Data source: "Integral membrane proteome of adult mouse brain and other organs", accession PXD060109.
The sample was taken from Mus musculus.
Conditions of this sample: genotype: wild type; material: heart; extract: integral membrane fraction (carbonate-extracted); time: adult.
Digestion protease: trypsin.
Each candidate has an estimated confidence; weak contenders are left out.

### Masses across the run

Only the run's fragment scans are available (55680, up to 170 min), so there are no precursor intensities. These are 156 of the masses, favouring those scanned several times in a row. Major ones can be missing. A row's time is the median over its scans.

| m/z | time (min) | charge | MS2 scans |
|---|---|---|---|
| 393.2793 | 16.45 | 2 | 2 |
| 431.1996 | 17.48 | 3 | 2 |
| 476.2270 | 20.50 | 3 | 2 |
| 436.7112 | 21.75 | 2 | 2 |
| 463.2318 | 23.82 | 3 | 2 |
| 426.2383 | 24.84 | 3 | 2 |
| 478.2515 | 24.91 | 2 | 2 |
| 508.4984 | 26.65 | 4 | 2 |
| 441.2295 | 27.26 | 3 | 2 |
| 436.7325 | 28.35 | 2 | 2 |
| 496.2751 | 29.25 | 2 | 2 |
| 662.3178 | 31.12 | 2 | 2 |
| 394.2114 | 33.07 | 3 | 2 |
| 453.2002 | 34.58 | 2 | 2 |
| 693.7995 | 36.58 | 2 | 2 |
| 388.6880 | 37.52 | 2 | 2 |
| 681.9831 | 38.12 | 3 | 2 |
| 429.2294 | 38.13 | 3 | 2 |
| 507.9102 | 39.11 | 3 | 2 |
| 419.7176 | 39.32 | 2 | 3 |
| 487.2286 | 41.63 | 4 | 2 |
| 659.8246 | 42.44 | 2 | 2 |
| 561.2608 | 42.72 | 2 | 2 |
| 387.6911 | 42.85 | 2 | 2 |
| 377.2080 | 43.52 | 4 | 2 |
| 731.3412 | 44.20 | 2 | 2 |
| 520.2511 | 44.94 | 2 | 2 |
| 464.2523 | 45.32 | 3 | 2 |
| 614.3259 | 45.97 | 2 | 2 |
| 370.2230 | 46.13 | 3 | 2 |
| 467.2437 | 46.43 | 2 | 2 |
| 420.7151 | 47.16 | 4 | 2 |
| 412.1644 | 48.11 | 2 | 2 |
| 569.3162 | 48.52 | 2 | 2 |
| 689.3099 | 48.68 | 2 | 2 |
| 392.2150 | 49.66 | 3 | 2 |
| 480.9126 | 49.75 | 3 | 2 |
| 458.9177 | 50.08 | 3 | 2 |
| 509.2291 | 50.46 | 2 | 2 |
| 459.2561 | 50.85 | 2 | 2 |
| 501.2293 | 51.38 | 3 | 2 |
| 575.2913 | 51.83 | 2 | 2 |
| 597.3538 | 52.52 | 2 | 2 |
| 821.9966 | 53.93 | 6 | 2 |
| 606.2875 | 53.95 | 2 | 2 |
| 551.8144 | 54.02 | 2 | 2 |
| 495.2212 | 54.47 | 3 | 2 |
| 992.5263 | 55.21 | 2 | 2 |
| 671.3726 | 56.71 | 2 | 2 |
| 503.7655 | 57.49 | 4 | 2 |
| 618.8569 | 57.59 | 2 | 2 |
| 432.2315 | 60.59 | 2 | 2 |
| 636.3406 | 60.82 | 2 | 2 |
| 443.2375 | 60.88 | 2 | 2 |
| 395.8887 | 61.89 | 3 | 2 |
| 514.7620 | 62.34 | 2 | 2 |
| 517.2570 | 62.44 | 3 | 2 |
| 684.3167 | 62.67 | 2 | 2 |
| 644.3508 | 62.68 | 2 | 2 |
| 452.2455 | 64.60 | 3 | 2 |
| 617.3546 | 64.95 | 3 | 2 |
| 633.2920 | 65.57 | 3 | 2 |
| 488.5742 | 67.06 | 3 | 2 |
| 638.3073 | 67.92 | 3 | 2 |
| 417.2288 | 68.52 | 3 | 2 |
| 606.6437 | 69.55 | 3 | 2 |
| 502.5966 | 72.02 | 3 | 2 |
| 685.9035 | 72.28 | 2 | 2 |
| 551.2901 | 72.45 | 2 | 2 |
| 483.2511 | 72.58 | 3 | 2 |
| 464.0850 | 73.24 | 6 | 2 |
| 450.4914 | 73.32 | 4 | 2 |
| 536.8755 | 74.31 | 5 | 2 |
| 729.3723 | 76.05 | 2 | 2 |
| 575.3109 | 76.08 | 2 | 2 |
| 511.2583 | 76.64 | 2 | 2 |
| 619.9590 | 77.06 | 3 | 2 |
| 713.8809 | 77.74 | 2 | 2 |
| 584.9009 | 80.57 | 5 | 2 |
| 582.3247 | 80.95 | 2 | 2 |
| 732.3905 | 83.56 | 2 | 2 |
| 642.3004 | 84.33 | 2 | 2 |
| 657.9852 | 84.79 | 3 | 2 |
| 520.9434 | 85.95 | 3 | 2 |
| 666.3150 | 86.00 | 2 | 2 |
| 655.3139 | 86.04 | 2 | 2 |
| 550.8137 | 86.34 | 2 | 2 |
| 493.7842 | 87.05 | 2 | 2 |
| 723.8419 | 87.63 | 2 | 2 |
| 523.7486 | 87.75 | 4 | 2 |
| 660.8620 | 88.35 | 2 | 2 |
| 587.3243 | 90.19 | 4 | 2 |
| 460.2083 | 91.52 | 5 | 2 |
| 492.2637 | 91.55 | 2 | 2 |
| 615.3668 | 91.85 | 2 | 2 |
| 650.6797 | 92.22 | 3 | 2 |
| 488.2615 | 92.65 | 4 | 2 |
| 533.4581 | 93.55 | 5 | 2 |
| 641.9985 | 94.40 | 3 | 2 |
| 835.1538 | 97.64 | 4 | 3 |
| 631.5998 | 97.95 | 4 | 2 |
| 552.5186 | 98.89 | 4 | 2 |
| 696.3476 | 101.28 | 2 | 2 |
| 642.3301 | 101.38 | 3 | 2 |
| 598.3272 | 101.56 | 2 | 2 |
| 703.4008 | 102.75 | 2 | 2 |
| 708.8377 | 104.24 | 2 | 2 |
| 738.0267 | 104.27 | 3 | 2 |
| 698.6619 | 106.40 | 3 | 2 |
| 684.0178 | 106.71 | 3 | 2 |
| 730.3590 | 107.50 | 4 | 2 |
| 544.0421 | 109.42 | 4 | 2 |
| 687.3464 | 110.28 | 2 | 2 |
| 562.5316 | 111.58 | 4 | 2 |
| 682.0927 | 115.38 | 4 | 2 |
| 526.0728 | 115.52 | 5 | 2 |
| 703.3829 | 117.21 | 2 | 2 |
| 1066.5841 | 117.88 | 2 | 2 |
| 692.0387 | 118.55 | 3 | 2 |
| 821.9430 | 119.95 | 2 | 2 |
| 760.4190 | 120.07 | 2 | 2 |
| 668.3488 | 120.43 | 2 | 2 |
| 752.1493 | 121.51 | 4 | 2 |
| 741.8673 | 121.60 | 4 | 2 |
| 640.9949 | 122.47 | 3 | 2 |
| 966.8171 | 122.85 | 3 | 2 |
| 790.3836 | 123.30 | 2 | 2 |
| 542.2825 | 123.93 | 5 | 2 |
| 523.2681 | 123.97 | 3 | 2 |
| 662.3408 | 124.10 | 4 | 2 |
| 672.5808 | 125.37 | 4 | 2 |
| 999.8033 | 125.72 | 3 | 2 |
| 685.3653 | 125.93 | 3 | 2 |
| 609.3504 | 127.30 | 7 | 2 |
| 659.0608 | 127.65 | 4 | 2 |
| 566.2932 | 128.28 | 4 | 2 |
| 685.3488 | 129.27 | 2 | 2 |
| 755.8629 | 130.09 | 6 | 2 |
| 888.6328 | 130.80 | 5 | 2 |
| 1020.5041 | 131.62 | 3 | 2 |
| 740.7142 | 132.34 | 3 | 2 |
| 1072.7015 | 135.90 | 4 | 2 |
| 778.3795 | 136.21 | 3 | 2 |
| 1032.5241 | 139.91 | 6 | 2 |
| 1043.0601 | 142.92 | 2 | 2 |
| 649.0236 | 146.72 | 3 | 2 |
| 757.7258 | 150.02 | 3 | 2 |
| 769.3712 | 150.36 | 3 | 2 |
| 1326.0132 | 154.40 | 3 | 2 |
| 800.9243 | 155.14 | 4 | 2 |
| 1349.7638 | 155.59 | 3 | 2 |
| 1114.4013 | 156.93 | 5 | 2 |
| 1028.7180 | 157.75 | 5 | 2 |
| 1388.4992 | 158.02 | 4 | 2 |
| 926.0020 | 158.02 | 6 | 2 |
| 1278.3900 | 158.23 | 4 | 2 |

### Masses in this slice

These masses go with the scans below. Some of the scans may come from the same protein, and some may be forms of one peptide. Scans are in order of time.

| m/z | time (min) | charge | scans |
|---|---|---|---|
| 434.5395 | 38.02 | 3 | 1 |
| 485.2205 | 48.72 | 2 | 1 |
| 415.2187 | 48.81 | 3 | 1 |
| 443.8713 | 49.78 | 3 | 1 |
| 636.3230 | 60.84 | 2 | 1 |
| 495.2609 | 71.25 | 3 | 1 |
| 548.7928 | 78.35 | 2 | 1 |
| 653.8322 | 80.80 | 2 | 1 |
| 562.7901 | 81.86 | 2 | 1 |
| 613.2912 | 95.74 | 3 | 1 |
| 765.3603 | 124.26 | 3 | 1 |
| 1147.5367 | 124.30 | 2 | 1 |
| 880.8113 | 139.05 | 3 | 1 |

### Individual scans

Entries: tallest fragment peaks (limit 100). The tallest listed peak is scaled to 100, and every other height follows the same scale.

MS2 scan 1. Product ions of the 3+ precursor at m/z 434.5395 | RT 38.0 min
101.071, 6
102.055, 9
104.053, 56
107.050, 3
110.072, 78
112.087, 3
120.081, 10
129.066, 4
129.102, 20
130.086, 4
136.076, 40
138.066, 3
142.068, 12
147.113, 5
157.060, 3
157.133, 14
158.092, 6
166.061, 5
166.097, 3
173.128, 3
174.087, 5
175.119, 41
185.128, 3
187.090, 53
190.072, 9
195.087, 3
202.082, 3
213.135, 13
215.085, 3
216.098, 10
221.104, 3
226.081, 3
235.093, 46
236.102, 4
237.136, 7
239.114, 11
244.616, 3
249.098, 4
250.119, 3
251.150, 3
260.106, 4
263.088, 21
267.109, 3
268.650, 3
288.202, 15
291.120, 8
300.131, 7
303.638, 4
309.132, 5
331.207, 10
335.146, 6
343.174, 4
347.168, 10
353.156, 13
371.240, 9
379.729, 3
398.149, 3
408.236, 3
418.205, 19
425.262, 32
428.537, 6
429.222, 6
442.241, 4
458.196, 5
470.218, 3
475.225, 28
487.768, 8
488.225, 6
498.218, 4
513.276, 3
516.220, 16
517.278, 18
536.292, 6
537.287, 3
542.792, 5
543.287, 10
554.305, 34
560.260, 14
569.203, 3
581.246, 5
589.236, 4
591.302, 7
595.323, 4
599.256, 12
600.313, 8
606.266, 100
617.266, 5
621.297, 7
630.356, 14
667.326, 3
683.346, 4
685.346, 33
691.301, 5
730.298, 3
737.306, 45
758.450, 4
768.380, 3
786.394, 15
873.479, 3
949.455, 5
First choice: HTNYTMEHIR
Estimated confidence: 50%
Also possible: HTNYTMEHLR [50%]
Mass alone cannot separate the I and L versions.
From: Alpha-actinin-2 (Actn2, Q9JI91) (or a close relative)
Ions assigned, assuming the first:
  110.072 H immonium
  104.053 M immonium
  175.119 y1
  136.076 Y immonium
  554.305 y4
  685.346 y5
  425.262 y3
  516.220 b4
  786.394 y6
  288.202 y2
  353.156 b3
  213.135 y3(2+)
  599.256 b5-H2O
  239.114 b2
  216.098 int(TN)
  102.055 E immonium
  300.131 b5-H2O(2+)
  428.537 prec-H2O(3+)
  158.092 y1-NH3
  335.146 b3-H2O
  488.225 a4
  536.292 y4-H2O
  949.455 y7
  617.266 b5
  249.098 int(EH-H2O)
  343.174 y5(2+)
  268.650 y4-H2O(2+)
  667.326 y5-H2O
  251.150 int(HI)
  112.087 R-NH3 immonium
  730.298 b6-H2O
  267.109 int(EH)
  408.236 y3-NH3
  768.380 y6-H2O
  398.149 int(MEH)
  221.104 b2-H2O
Probable second peptide in the scan: NSQTDKLVNER/3 at m/z 435.22, with b2 202.082, y3 418.205, y5 630.356, y6 758.450, y7 873.479

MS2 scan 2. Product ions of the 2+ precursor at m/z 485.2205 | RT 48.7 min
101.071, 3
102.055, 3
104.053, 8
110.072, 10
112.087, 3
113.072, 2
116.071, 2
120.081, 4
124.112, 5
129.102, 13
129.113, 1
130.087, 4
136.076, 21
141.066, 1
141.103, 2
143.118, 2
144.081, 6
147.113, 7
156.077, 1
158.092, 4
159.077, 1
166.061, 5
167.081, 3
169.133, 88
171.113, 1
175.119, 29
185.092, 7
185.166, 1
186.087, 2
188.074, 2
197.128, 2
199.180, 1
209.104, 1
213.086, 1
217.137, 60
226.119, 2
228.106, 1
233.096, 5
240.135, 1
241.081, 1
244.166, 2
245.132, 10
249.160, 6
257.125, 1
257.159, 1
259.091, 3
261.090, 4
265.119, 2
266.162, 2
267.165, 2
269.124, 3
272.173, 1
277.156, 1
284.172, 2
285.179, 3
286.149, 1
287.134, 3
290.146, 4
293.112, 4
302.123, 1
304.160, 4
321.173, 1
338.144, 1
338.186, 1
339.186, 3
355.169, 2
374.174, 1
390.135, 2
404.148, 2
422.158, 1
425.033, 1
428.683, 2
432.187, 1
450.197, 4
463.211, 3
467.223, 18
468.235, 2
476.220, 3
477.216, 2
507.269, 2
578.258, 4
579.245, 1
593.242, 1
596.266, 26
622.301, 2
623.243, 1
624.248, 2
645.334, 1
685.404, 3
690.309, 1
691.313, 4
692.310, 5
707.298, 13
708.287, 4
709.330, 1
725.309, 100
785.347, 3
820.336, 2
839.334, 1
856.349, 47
First choice: LMEEYER
Estimated confidence: 95%
From: Alpha-actinin-2 (Actn2, Q9JI91)
Ions assigned:
  725.309 y5
  217.137 a2
  856.349 y6
  175.119 y1
  596.266 y4
  136.076 Y immonium
  467.223 y3
  707.298 y5-H2O
  245.132 b2
  104.053 M immonium
  233.096 int(ME-CO)
  261.090 int(ME)
  450.197 y3-NH3
  293.112 int(EY)
  578.258 y4-H2O
  304.160 y2
  708.287 y5-NH3
  158.092 y1-NH3
  287.134 y2-NH3
  259.091 int(EE)
  102.055 E immonium
  476.220 prec-H2O(2+)
  112.087 R-NH3 immonium
  390.135 int(MEE)
  404.148 int(EEY-H2O)
  265.119 int(EY-CO)
  428.683 y6(2+)
  241.081 int(EE-H2O)
  286.149 y2-H2O
  422.158 int(EEY)
  579.245 y4-NH3
  374.174 b3
  129.113 R immonium

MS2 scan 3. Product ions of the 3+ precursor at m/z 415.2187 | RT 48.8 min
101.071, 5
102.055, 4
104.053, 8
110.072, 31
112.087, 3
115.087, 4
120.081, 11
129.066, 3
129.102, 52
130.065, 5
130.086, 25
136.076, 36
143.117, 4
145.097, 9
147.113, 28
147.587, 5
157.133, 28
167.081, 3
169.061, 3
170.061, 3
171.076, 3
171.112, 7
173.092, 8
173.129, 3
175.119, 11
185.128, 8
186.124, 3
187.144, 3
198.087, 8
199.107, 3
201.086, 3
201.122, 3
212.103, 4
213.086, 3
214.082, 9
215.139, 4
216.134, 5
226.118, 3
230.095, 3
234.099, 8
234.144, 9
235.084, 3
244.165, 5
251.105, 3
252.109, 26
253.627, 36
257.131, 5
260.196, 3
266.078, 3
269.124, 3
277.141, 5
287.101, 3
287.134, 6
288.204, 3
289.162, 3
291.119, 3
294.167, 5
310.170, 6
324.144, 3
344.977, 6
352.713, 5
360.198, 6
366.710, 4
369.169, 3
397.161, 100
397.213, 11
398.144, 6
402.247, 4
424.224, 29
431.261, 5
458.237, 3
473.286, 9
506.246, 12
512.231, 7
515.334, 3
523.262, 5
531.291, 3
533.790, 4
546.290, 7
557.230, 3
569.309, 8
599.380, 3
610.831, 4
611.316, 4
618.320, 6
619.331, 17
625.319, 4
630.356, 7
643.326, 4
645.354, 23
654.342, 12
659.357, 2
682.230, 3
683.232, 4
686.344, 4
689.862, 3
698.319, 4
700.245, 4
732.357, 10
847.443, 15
First choice: HRPDLIDYSK
Estimated confidence: 99%
From: Alpha-actinin-2 (Actn2, Q9JI91)
Ions assigned:
  129.102 y1-H2O
  136.076 Y immonium
  253.627 b4(2+)
  110.072 H immonium
  424.224 b7(2+)
  147.113 y1
  130.086 y1-NH3
  619.331 b5
  847.443 b7
  506.246 b4
  397.213 y3
  234.144 y2
  512.231 y4
  310.170 b5(2+)
  294.167 b2
  277.141 b2-NH3
  147.587 b2(2+)
  216.134 y2-H2O
  625.319 y5
  366.710 b6(2+)
  199.107 y3(2+)
  112.087 R-NH3 immonium

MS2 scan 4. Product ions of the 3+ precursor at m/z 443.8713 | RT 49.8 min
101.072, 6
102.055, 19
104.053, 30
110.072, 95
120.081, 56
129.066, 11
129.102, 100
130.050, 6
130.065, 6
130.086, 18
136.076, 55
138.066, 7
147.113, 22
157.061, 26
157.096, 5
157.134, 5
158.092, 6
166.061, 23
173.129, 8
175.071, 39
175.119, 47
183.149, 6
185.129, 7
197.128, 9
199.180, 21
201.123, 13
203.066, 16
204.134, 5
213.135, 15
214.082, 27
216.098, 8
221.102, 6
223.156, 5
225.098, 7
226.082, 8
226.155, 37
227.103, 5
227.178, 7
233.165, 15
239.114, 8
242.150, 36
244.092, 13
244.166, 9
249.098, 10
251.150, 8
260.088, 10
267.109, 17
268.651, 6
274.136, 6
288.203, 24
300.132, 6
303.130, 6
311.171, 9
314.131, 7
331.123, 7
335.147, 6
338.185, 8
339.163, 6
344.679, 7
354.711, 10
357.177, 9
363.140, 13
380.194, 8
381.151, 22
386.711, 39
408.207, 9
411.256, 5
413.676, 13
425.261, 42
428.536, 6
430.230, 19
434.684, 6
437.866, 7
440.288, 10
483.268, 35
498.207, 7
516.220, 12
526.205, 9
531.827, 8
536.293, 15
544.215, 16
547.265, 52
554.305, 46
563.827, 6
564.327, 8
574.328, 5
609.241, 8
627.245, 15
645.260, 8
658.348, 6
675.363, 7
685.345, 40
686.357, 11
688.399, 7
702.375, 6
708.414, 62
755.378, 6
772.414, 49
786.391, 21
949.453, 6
First choice: [+27.9949]-HTNYTMEHIR
Estimated confidence: 35%
Also possible: [+27.9949]-HTNYTMEHLR [35%]; HT[+27.9949]NYTMEHIR [15%]; something else [15%]
From: Alpha-actinin-2 (Actn2, Q9JI91) (or a close relative)
Ions assigned, assuming the first:
  110.072 H immonium
  136.076 Y immonium
  175.119 y1
  554.305 y4
  425.261 y3
  685.345 y5
  104.053 M immonium
  288.203 y2
  166.061 b1
  381.151 b3
  786.391 y6
  102.055 E immonium
  267.109 b2
  544.215 b4
  536.293 y4-H2O
  213.135 y3(2+)
  363.140 b3-H2O
  516.220 a4
  249.098 b2-H2O
  526.205 b4-H2O
  645.260 b5
  380.194 int(EHI)
  239.114 a2
  314.131 b5-H2O(2+)
  138.066 a1
  437.866 prec-H2O(3+)
  949.453 y7
  158.092 y1-NH3
  268.651 y4-H2O(2+)

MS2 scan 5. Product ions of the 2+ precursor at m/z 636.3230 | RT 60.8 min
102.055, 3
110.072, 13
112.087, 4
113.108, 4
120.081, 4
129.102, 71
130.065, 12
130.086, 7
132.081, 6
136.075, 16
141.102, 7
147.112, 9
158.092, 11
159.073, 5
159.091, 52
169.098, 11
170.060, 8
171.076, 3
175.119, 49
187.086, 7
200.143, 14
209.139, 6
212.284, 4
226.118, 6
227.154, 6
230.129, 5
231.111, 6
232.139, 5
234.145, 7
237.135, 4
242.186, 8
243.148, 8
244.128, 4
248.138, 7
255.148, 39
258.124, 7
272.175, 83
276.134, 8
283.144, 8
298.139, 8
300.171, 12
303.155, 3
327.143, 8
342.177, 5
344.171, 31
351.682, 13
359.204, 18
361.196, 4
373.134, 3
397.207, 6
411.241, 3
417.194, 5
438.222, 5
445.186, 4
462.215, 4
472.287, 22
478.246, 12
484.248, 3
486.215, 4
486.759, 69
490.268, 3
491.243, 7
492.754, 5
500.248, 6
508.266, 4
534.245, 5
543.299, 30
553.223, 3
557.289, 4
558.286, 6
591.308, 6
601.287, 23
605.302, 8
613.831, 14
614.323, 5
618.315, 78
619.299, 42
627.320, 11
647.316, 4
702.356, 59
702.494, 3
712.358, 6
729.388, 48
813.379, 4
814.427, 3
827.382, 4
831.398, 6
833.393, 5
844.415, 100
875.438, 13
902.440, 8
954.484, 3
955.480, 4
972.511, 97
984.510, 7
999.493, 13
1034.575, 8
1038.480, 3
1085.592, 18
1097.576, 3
First choice: unknown

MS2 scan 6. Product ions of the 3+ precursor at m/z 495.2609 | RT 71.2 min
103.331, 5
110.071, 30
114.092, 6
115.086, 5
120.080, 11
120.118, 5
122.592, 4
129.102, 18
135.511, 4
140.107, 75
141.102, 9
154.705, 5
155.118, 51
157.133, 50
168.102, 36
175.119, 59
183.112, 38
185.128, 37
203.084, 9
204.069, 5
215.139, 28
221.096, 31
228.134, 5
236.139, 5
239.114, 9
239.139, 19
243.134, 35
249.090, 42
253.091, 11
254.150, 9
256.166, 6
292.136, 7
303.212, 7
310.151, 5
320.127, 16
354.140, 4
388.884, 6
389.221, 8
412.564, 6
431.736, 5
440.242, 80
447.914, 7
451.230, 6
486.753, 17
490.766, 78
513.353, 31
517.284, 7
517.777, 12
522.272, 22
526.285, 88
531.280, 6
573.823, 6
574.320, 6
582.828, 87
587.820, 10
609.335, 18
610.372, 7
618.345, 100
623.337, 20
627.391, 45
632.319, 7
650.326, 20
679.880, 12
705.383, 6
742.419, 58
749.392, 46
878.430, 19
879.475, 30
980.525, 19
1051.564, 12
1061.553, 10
First choice: unidentified

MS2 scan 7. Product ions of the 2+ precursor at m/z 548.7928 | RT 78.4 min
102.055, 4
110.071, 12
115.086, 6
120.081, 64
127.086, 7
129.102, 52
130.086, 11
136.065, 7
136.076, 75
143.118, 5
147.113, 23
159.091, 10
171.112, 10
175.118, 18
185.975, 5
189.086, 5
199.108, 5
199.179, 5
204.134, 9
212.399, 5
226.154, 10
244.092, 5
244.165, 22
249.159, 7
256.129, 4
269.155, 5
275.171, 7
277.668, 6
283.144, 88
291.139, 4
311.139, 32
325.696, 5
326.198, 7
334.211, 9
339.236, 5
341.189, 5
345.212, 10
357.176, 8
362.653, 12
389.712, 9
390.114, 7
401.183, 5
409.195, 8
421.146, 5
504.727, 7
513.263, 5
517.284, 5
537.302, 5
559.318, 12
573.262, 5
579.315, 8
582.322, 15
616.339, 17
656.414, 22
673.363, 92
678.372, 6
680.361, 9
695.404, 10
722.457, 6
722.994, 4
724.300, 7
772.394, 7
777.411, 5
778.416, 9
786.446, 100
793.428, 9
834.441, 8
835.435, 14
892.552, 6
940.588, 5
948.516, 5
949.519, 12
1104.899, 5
First choice: FYLGGPTSVR
Estimated confidence: 99%
From: Sorting and assembly machinery component 50 homolog (Samm50, Q8BGH2)
Ions assigned:
  786.446 y8
  673.363 y7
  283.144 a2
  136.076 Y immonium
  120.081 F immonium
  311.139 b2
  175.118 y1
  616.339 y6
  559.318 y5
  949.519 y9
  171.112 int(LG)
  143.118 int(LG-CO)
  199.108 int(PT)
  189.086 int(TS)
  256.129 int(GPT)

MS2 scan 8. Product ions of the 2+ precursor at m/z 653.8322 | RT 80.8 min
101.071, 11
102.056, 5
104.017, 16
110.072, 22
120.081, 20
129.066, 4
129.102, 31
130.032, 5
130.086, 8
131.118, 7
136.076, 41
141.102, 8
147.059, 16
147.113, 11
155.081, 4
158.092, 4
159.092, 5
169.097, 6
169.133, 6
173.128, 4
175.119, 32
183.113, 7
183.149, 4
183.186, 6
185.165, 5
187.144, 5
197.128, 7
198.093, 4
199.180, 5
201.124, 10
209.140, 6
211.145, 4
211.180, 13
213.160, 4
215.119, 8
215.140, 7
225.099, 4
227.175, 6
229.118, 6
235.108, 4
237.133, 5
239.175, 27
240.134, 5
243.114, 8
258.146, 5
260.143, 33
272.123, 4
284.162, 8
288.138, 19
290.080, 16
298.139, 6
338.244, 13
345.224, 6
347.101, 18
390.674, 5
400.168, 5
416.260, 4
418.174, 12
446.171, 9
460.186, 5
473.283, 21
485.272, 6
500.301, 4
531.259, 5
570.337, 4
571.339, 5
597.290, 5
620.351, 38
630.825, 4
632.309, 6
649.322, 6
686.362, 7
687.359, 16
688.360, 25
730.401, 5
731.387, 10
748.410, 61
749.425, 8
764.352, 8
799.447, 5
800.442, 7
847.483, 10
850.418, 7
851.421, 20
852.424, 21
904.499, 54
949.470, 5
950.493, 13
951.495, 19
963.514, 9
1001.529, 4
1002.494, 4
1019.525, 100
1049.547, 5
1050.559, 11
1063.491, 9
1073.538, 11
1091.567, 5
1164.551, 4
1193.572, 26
First choice: IC[+71.0371]DGVQFGAGIR
Estimated confidence: 90%
From: Sorting and assembly machinery component 50 homolog (Samm50, Q8BGH2)
Ions assigned:
  1019.525 y10
  748.410 y7
  904.499 y9
  620.351 y6
  260.143 a2
  175.119 y1
  1193.572 y11
  473.283 y5
  120.081 F immonium
  288.138 b2
  347.101 int(C[+71.0371]DG)
  101.071 Q immonium
  847.483 y8
  731.387 y7-NH3
  446.171 int(C[+71.0371]DGV)
  345.224 y3
  597.290 y11(2+)
  460.186 b4
  272.123 int(DGV)
  158.092 y1-NH3
  1002.494 y10-NH3
  416.260 y4

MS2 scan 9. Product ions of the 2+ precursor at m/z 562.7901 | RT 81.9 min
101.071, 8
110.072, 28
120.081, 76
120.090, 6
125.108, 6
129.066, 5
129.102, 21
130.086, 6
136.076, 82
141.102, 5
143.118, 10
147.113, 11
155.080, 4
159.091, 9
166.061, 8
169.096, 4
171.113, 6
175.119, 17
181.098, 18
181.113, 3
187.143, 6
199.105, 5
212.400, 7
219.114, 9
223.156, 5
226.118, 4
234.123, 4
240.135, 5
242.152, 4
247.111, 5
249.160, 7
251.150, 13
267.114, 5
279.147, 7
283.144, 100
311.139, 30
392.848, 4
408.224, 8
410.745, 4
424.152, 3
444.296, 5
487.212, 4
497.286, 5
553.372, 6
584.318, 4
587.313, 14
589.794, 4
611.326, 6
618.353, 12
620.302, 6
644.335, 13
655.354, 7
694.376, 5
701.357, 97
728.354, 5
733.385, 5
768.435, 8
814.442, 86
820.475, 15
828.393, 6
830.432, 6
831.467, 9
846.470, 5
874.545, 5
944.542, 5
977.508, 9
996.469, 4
Relative to scan 7, the neutral mass is about 27.99 Da heavier. Recurring here: that scan's b2 and y1. Moved by the same mass: scan 7's y5 to 587.313, y6 to 644.335, y7 to 701.357, y8 to 814.442, y9 to 977.508.
First choice: FYLGGPTS[+27.9949]VR
Estimated confidence: 55%
Also possible: FYLGGPT[+27.9949]SVR [30%]
Too few site-determining ions to place the modification firmly.
From: Sorting and assembly machinery component 50 homolog (Samm50, Q8BGH2)
Ions assigned, assuming the first:
  283.144 a2
  701.357 y7
  814.442 y8
  136.076 Y immonium
  120.081 F immonium
  311.139 b2
  175.119 y1
  587.313 y5
  644.335 y6
  143.118 int(LG-CO)
  977.508 y9
  171.113 int(LG)
  155.080 int(GP)

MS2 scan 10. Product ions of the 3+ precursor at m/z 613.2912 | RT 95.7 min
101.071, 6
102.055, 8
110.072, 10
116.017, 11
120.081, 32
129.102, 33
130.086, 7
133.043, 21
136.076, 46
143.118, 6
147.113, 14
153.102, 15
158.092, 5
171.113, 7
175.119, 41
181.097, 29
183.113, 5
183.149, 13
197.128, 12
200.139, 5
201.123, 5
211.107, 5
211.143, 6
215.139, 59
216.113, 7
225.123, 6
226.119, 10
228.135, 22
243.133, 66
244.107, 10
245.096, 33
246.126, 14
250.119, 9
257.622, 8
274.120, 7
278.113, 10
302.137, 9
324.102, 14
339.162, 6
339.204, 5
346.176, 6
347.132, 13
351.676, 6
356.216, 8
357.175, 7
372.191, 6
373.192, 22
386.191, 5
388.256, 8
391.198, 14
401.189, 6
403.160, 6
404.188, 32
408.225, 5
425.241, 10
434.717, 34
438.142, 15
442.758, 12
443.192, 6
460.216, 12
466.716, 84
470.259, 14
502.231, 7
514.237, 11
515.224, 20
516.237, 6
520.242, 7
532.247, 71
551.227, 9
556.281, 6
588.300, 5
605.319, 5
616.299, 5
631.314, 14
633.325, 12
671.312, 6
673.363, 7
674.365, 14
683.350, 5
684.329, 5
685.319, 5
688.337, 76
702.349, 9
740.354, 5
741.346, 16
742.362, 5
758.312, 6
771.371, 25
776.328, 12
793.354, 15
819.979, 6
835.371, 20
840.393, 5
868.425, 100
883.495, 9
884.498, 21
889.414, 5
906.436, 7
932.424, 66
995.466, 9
First choice: LELNYC[+57.0215]IPM[+15.9949]GVQGGDR
Estimated confidence: 99%
From: Sorting and assembly machinery component 50 homolog (Samm50, Q8BGH2)
Ions assigned:
  868.425 y9-CH4SO
  466.716 y9(2+)
  688.337 y7
  532.247 y5
  932.424 y9
  243.133 b2
  215.139 a2
  136.076 Y immonium
  175.119 y1
  434.717 y9-CH4SO(2+)
  245.096 int(PM[+15.9949])
  404.188 y4
  771.371 y8-CH4SO
  228.135 int(LN)
  133.043 C(cam) immonium
  515.224 y5-NH3
  835.371 y8
  438.142 int(NYC[+57.0215])
  793.354 b6
  324.102 int(YC[+57.0215])
  470.259 b4
  391.198 int(LNY)
  246.126 int(C[+57.0215]I-CO)
  631.314 y6
  183.149 int(IP-CO)
  776.328 b6-NH3
  633.325 b5
  514.237 y5-H2O
  278.113 int(NY)
  551.227 int(LNYC[+57.0215])
  250.119 int(NY-CO)
  356.216 b3
  102.055 E immonium
  257.622 y5-H2O(2+)
  357.175 int(ELN)
  274.120 int(C[+57.0215]I)
  906.436 b7
  520.242 int(ELNY)
  671.312 y7-NH3
  225.123 b2-H2O
  101.071 Q immonium
  211.143 int(IP)
  889.414 b7-NH3
  200.139 int(LN-CO)
  158.092 y1-NH3
  616.299 b5-NH3

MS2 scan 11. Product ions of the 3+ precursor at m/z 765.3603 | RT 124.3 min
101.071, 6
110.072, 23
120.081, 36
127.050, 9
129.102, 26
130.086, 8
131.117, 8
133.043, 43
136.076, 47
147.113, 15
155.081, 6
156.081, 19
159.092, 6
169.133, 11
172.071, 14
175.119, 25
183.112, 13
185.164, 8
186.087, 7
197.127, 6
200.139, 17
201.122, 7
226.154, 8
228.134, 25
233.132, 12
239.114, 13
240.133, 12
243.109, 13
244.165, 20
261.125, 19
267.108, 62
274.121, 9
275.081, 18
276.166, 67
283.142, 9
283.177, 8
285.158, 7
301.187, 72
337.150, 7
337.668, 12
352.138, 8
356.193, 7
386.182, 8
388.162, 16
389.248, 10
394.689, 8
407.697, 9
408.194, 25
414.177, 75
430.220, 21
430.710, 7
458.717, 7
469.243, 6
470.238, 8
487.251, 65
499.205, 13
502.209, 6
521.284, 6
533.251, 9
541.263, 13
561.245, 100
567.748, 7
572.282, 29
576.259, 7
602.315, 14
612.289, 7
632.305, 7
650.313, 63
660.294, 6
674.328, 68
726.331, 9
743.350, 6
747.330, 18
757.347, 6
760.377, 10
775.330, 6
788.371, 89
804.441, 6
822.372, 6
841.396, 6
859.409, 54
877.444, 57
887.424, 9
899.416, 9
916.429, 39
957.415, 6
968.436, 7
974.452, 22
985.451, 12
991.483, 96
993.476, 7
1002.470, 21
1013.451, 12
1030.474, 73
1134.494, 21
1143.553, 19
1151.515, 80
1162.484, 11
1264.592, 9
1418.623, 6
First choice: [+27.9949]-THFFLNAGNLC[+57.0215]NLNYGEGPK
Estimated confidence: 55%
Also possible: T[+27.9949]HFFLNAGNLC[+57.0215]NLNYGEGPK [30%]; something else [15%]
Too few site-determining ions to place the modification firmly.
From: Sorting and assembly machinery component 50 homolog (Samm50, Q8BGH2)
Ions assigned, assuming the first:
  561.245 b4
  991.483 y9
  788.371 b6
  1151.515 y10
  414.177 b3
  1030.474 b9
  301.187 y3
  674.328 b5
  487.251 y5
  650.313 y6
  267.108 b2
  877.444 y8
  859.409 b7
  136.076 Y immonium
  133.043 C(cam) immonium
  916.429 b8
  120.081 F immonium
  572.282 b10(2+)
  129.102 y1-H2O
  228.134 int(LN)
  110.072 H immonium
  974.452 y9-NH3
  430.220 y8-H2O(2+)
  1134.494 y10-NH3
  244.165 y2
  1143.553 b10
  275.081 int(C[+57.0215]N)
  747.330 y7-NH3
  200.139 int(LN-CO)
  388.162 int(NLC[+57.0215])
  147.113 y1
  172.071 int(GN)
  239.114 a2
  243.109 int(NAG)
  337.668 b5(2+)
  1013.451 b9-NH3
  760.377 a6
  1264.592 y11
  274.121 int(LC[+57.0215])
  533.251 a4
  394.689 b6(2+)
  386.182 a3
  130.086 y1-NH3
  283.177 y3-H2O
  226.154 y2-H2O
  186.087 int(NA)
  632.305 y6-H2O
  356.193 int(LNAG)
  567.748 y10-NH3(2+)
  576.259 y10(2+)
  458.717 b8(2+)
  430.710 y8-NH3(2+)
  285.158 int(GNL)
  757.347 b13-NH3(2+)
  502.209 int(NLC[+57.0215]N)
  841.396 b7-H2O
  155.081 int(GP)
  469.243 y5-H2O
  1418.623 y13-NH3

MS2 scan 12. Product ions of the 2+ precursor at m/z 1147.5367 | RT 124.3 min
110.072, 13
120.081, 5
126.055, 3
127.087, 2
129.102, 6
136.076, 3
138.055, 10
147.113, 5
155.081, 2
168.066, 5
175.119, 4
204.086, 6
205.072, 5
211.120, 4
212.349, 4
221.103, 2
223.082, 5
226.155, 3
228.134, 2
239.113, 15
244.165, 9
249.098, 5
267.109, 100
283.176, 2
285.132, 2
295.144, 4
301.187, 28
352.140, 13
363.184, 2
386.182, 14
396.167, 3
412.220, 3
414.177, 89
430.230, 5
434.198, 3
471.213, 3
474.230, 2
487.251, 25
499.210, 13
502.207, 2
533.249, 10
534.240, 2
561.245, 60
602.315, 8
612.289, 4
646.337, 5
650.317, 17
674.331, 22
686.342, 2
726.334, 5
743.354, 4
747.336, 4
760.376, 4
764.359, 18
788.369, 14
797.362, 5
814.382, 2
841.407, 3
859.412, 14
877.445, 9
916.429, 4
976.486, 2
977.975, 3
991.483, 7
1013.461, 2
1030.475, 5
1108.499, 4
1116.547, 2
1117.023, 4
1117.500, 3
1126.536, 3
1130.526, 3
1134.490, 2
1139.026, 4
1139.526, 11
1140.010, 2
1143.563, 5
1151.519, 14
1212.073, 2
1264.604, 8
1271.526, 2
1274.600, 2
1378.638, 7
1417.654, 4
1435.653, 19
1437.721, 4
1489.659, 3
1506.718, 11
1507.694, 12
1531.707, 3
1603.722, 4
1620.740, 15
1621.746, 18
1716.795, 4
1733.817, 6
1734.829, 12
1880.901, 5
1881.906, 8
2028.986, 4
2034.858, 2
First choice: [+27.9949]-THFFLNAGNLC[+57.0215]NLNYGEGPK
Estimated confidence: 90%
From: Sorting and assembly machinery component 50 homolog (Samm50, Q8BGH2)
Ions assigned:
  267.109 b2
  414.177 b3
  561.245 b4
  301.187 y3
  487.251 y5
  674.331 b5
  1435.653 y13
  764.359 y7
  1621.746 y15 isotope
  650.317 y6
  1620.740 y15
  239.113 a2
  788.369 b6
  859.412 b7
  386.182 a3
  1151.519 y10
  110.072 H immonium
  1734.829 y16 isotope
  1506.718 y14
  533.249 a4
  244.165 y2
  877.445 y8
  1264.604 y11
  1881.906 y17 isotope
  991.483 y9
  1378.638 y12
  1733.817 y16
  129.102 y1-H2O
  1030.475 b9
  120.081 F immonium
  147.113 y1
  1143.563 b10
  430.230 y4
  646.337 a5
  1880.901 y17
  249.098 b2-H2O
  1417.654 b12
  747.336 y7-NH3
  1139.026 prec-NH3(2+)
  1603.722 y15-NH3
  916.429 b8
  1716.795 y16-NH3
  760.376 a6
  295.144 int(FF)
  226.155 y2-H2O
  136.076 Y immonium
  412.220 y4-H2O
  1126.536 b10-NH3
  1489.659 y14-NH3
  841.407 b7-H2O
  396.167 b3-H2O
  814.382 b14-NH3(2+)
  1134.490 y10-NH3
  1013.461 b9-NH3
  127.087 int(GP-CO)
  502.207 int(NLC[+57.0215]N)
  155.081 int(GP)
  228.134 int(LN)
  283.176 y3-H2O

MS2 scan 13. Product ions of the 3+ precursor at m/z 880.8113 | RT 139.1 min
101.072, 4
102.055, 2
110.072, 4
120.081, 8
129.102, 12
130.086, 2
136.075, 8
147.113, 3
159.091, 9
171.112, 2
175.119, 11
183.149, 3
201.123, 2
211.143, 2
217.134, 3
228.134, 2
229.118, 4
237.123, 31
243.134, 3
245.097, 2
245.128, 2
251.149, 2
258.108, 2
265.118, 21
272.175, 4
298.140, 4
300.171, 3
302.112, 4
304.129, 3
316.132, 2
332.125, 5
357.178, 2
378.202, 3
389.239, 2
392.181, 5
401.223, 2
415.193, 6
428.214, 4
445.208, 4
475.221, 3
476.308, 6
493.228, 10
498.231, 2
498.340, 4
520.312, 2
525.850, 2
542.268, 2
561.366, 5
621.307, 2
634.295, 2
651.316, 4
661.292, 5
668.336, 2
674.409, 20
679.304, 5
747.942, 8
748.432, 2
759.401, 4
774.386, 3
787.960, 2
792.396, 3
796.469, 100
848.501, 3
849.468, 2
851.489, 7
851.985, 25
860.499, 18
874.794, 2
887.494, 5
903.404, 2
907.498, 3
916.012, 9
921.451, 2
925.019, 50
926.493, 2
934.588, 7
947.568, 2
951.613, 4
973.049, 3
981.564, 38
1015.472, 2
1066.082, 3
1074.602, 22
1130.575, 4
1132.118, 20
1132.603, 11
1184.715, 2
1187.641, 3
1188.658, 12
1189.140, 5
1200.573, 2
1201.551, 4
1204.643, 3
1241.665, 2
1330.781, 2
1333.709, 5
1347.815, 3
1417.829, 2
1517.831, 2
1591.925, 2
First choice: TYLDWLEQPFPEAVPSLRPLLR
Estimated confidence: 99%
From: Membrane-bound acylglycerophosphatidylinositol O-acyltransferase MBOAT7 (Mboat7, Q8CHK3)
Ions assigned:
  796.469 y14(2+)
  925.019 y16(2+)
  981.564 y17(2+)
  237.123 a2
  851.985 y15-NH3(2+)
  1074.602 y18(2+)
  265.118 b2
  1132.118 y19(2+)
  674.409 y12(2+)
  860.499 y15(2+)
  1188.658 y20(2+)
  175.119 y1
  493.228 b4
  159.091 W immonium
  916.012 y16-H2O(2+)
  136.075 Y immonium
  747.942 y13(2+)
  120.081 F immonium
  851.489 y15-H2O(2+)
  934.588 y8-NH3
  476.308 y8(2+)
  561.366 y10(2+)
  661.292 b5-H2O
  392.181 int(YLD)
  679.304 b5
  951.613 y8
  651.316 a5
  229.118 int(LD)
  298.140 int(PEA)
  272.175 int(WL-CO)
  101.072 Q immonium
  302.112 int(DW)
  445.208 int(FPEA)
  498.340 y4
  1347.815 y12
  217.134 int(PF-CO)
  378.202 b3
  792.396 b6
  243.134 int(LE)
  475.221 b4-H2O
  973.049 y17-NH3(2+)
  774.386 b6-H2O
  300.171 int(WL)
  183.149 int(PL-CO)
  1066.082 y18-NH3(2+)
  201.123 int(SL)
  211.143 int(PL)
  1330.781 y12-NH3
  245.128 int(PF)
  102.055 E immonium
  171.112 int(AV)
  787.960 y14-NH3(2+)
  258.108 int(EQ)
  1591.925 y14

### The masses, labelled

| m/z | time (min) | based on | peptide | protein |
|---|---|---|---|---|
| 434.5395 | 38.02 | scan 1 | HTNYTMEHIR (I or L uncertain) | Actn2 (or a close relative) |
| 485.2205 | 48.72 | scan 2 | LMEEYER | Actn2 |
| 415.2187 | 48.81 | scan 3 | HRPDLIDYSK | Actn2 |
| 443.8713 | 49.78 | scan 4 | [+27.9949]-HTNYTMEHIR (site uncertain) | Actn2 (or a close relative) |
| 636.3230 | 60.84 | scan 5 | unknown | - |
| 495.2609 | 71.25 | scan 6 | unknown | - |
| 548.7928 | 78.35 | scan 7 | FYLGGPTSVR | Samm50 |
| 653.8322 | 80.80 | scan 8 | IC[+71.0371]DGVQFGAGIR | Samm50 |
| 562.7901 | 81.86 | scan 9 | FYLGGPTS[+27.9949]VR (site uncertain) | Samm50 |
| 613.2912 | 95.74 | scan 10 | LELNYC[+57.0215]IPM[+15.9949]GVQGGDR | Samm50 |
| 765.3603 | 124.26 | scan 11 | [+27.9949]-THFFLNAGNLC[+57.0215]NLNYGEGPK (site uncertain) | Samm50 |
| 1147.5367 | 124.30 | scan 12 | [+27.9949]-THFFLNAGNLC[+57.0215]NLNYGEGPK | Samm50 |
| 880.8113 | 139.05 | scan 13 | TYLDWLEQPFPEAVPSLRPLLR | Mboat7 |

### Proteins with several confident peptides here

- Scans 1, 2, 3 and 4: 3 peptides of Alpha-actinin-2 (Actn2, Q9JI91). These scans cover residues 193-202, 282-288 and 712-721 of its 894 residues. 1 of the peptides could also come from a close relative.
- Scans 7, 8, 9, 10, 11 and 12: 4 peptides of Sorting and assembly machinery component 50 homolog (Samm50, Q8BGH2). These scans cover residues 337-346, 393-412 and 440-467 of its 469 residues.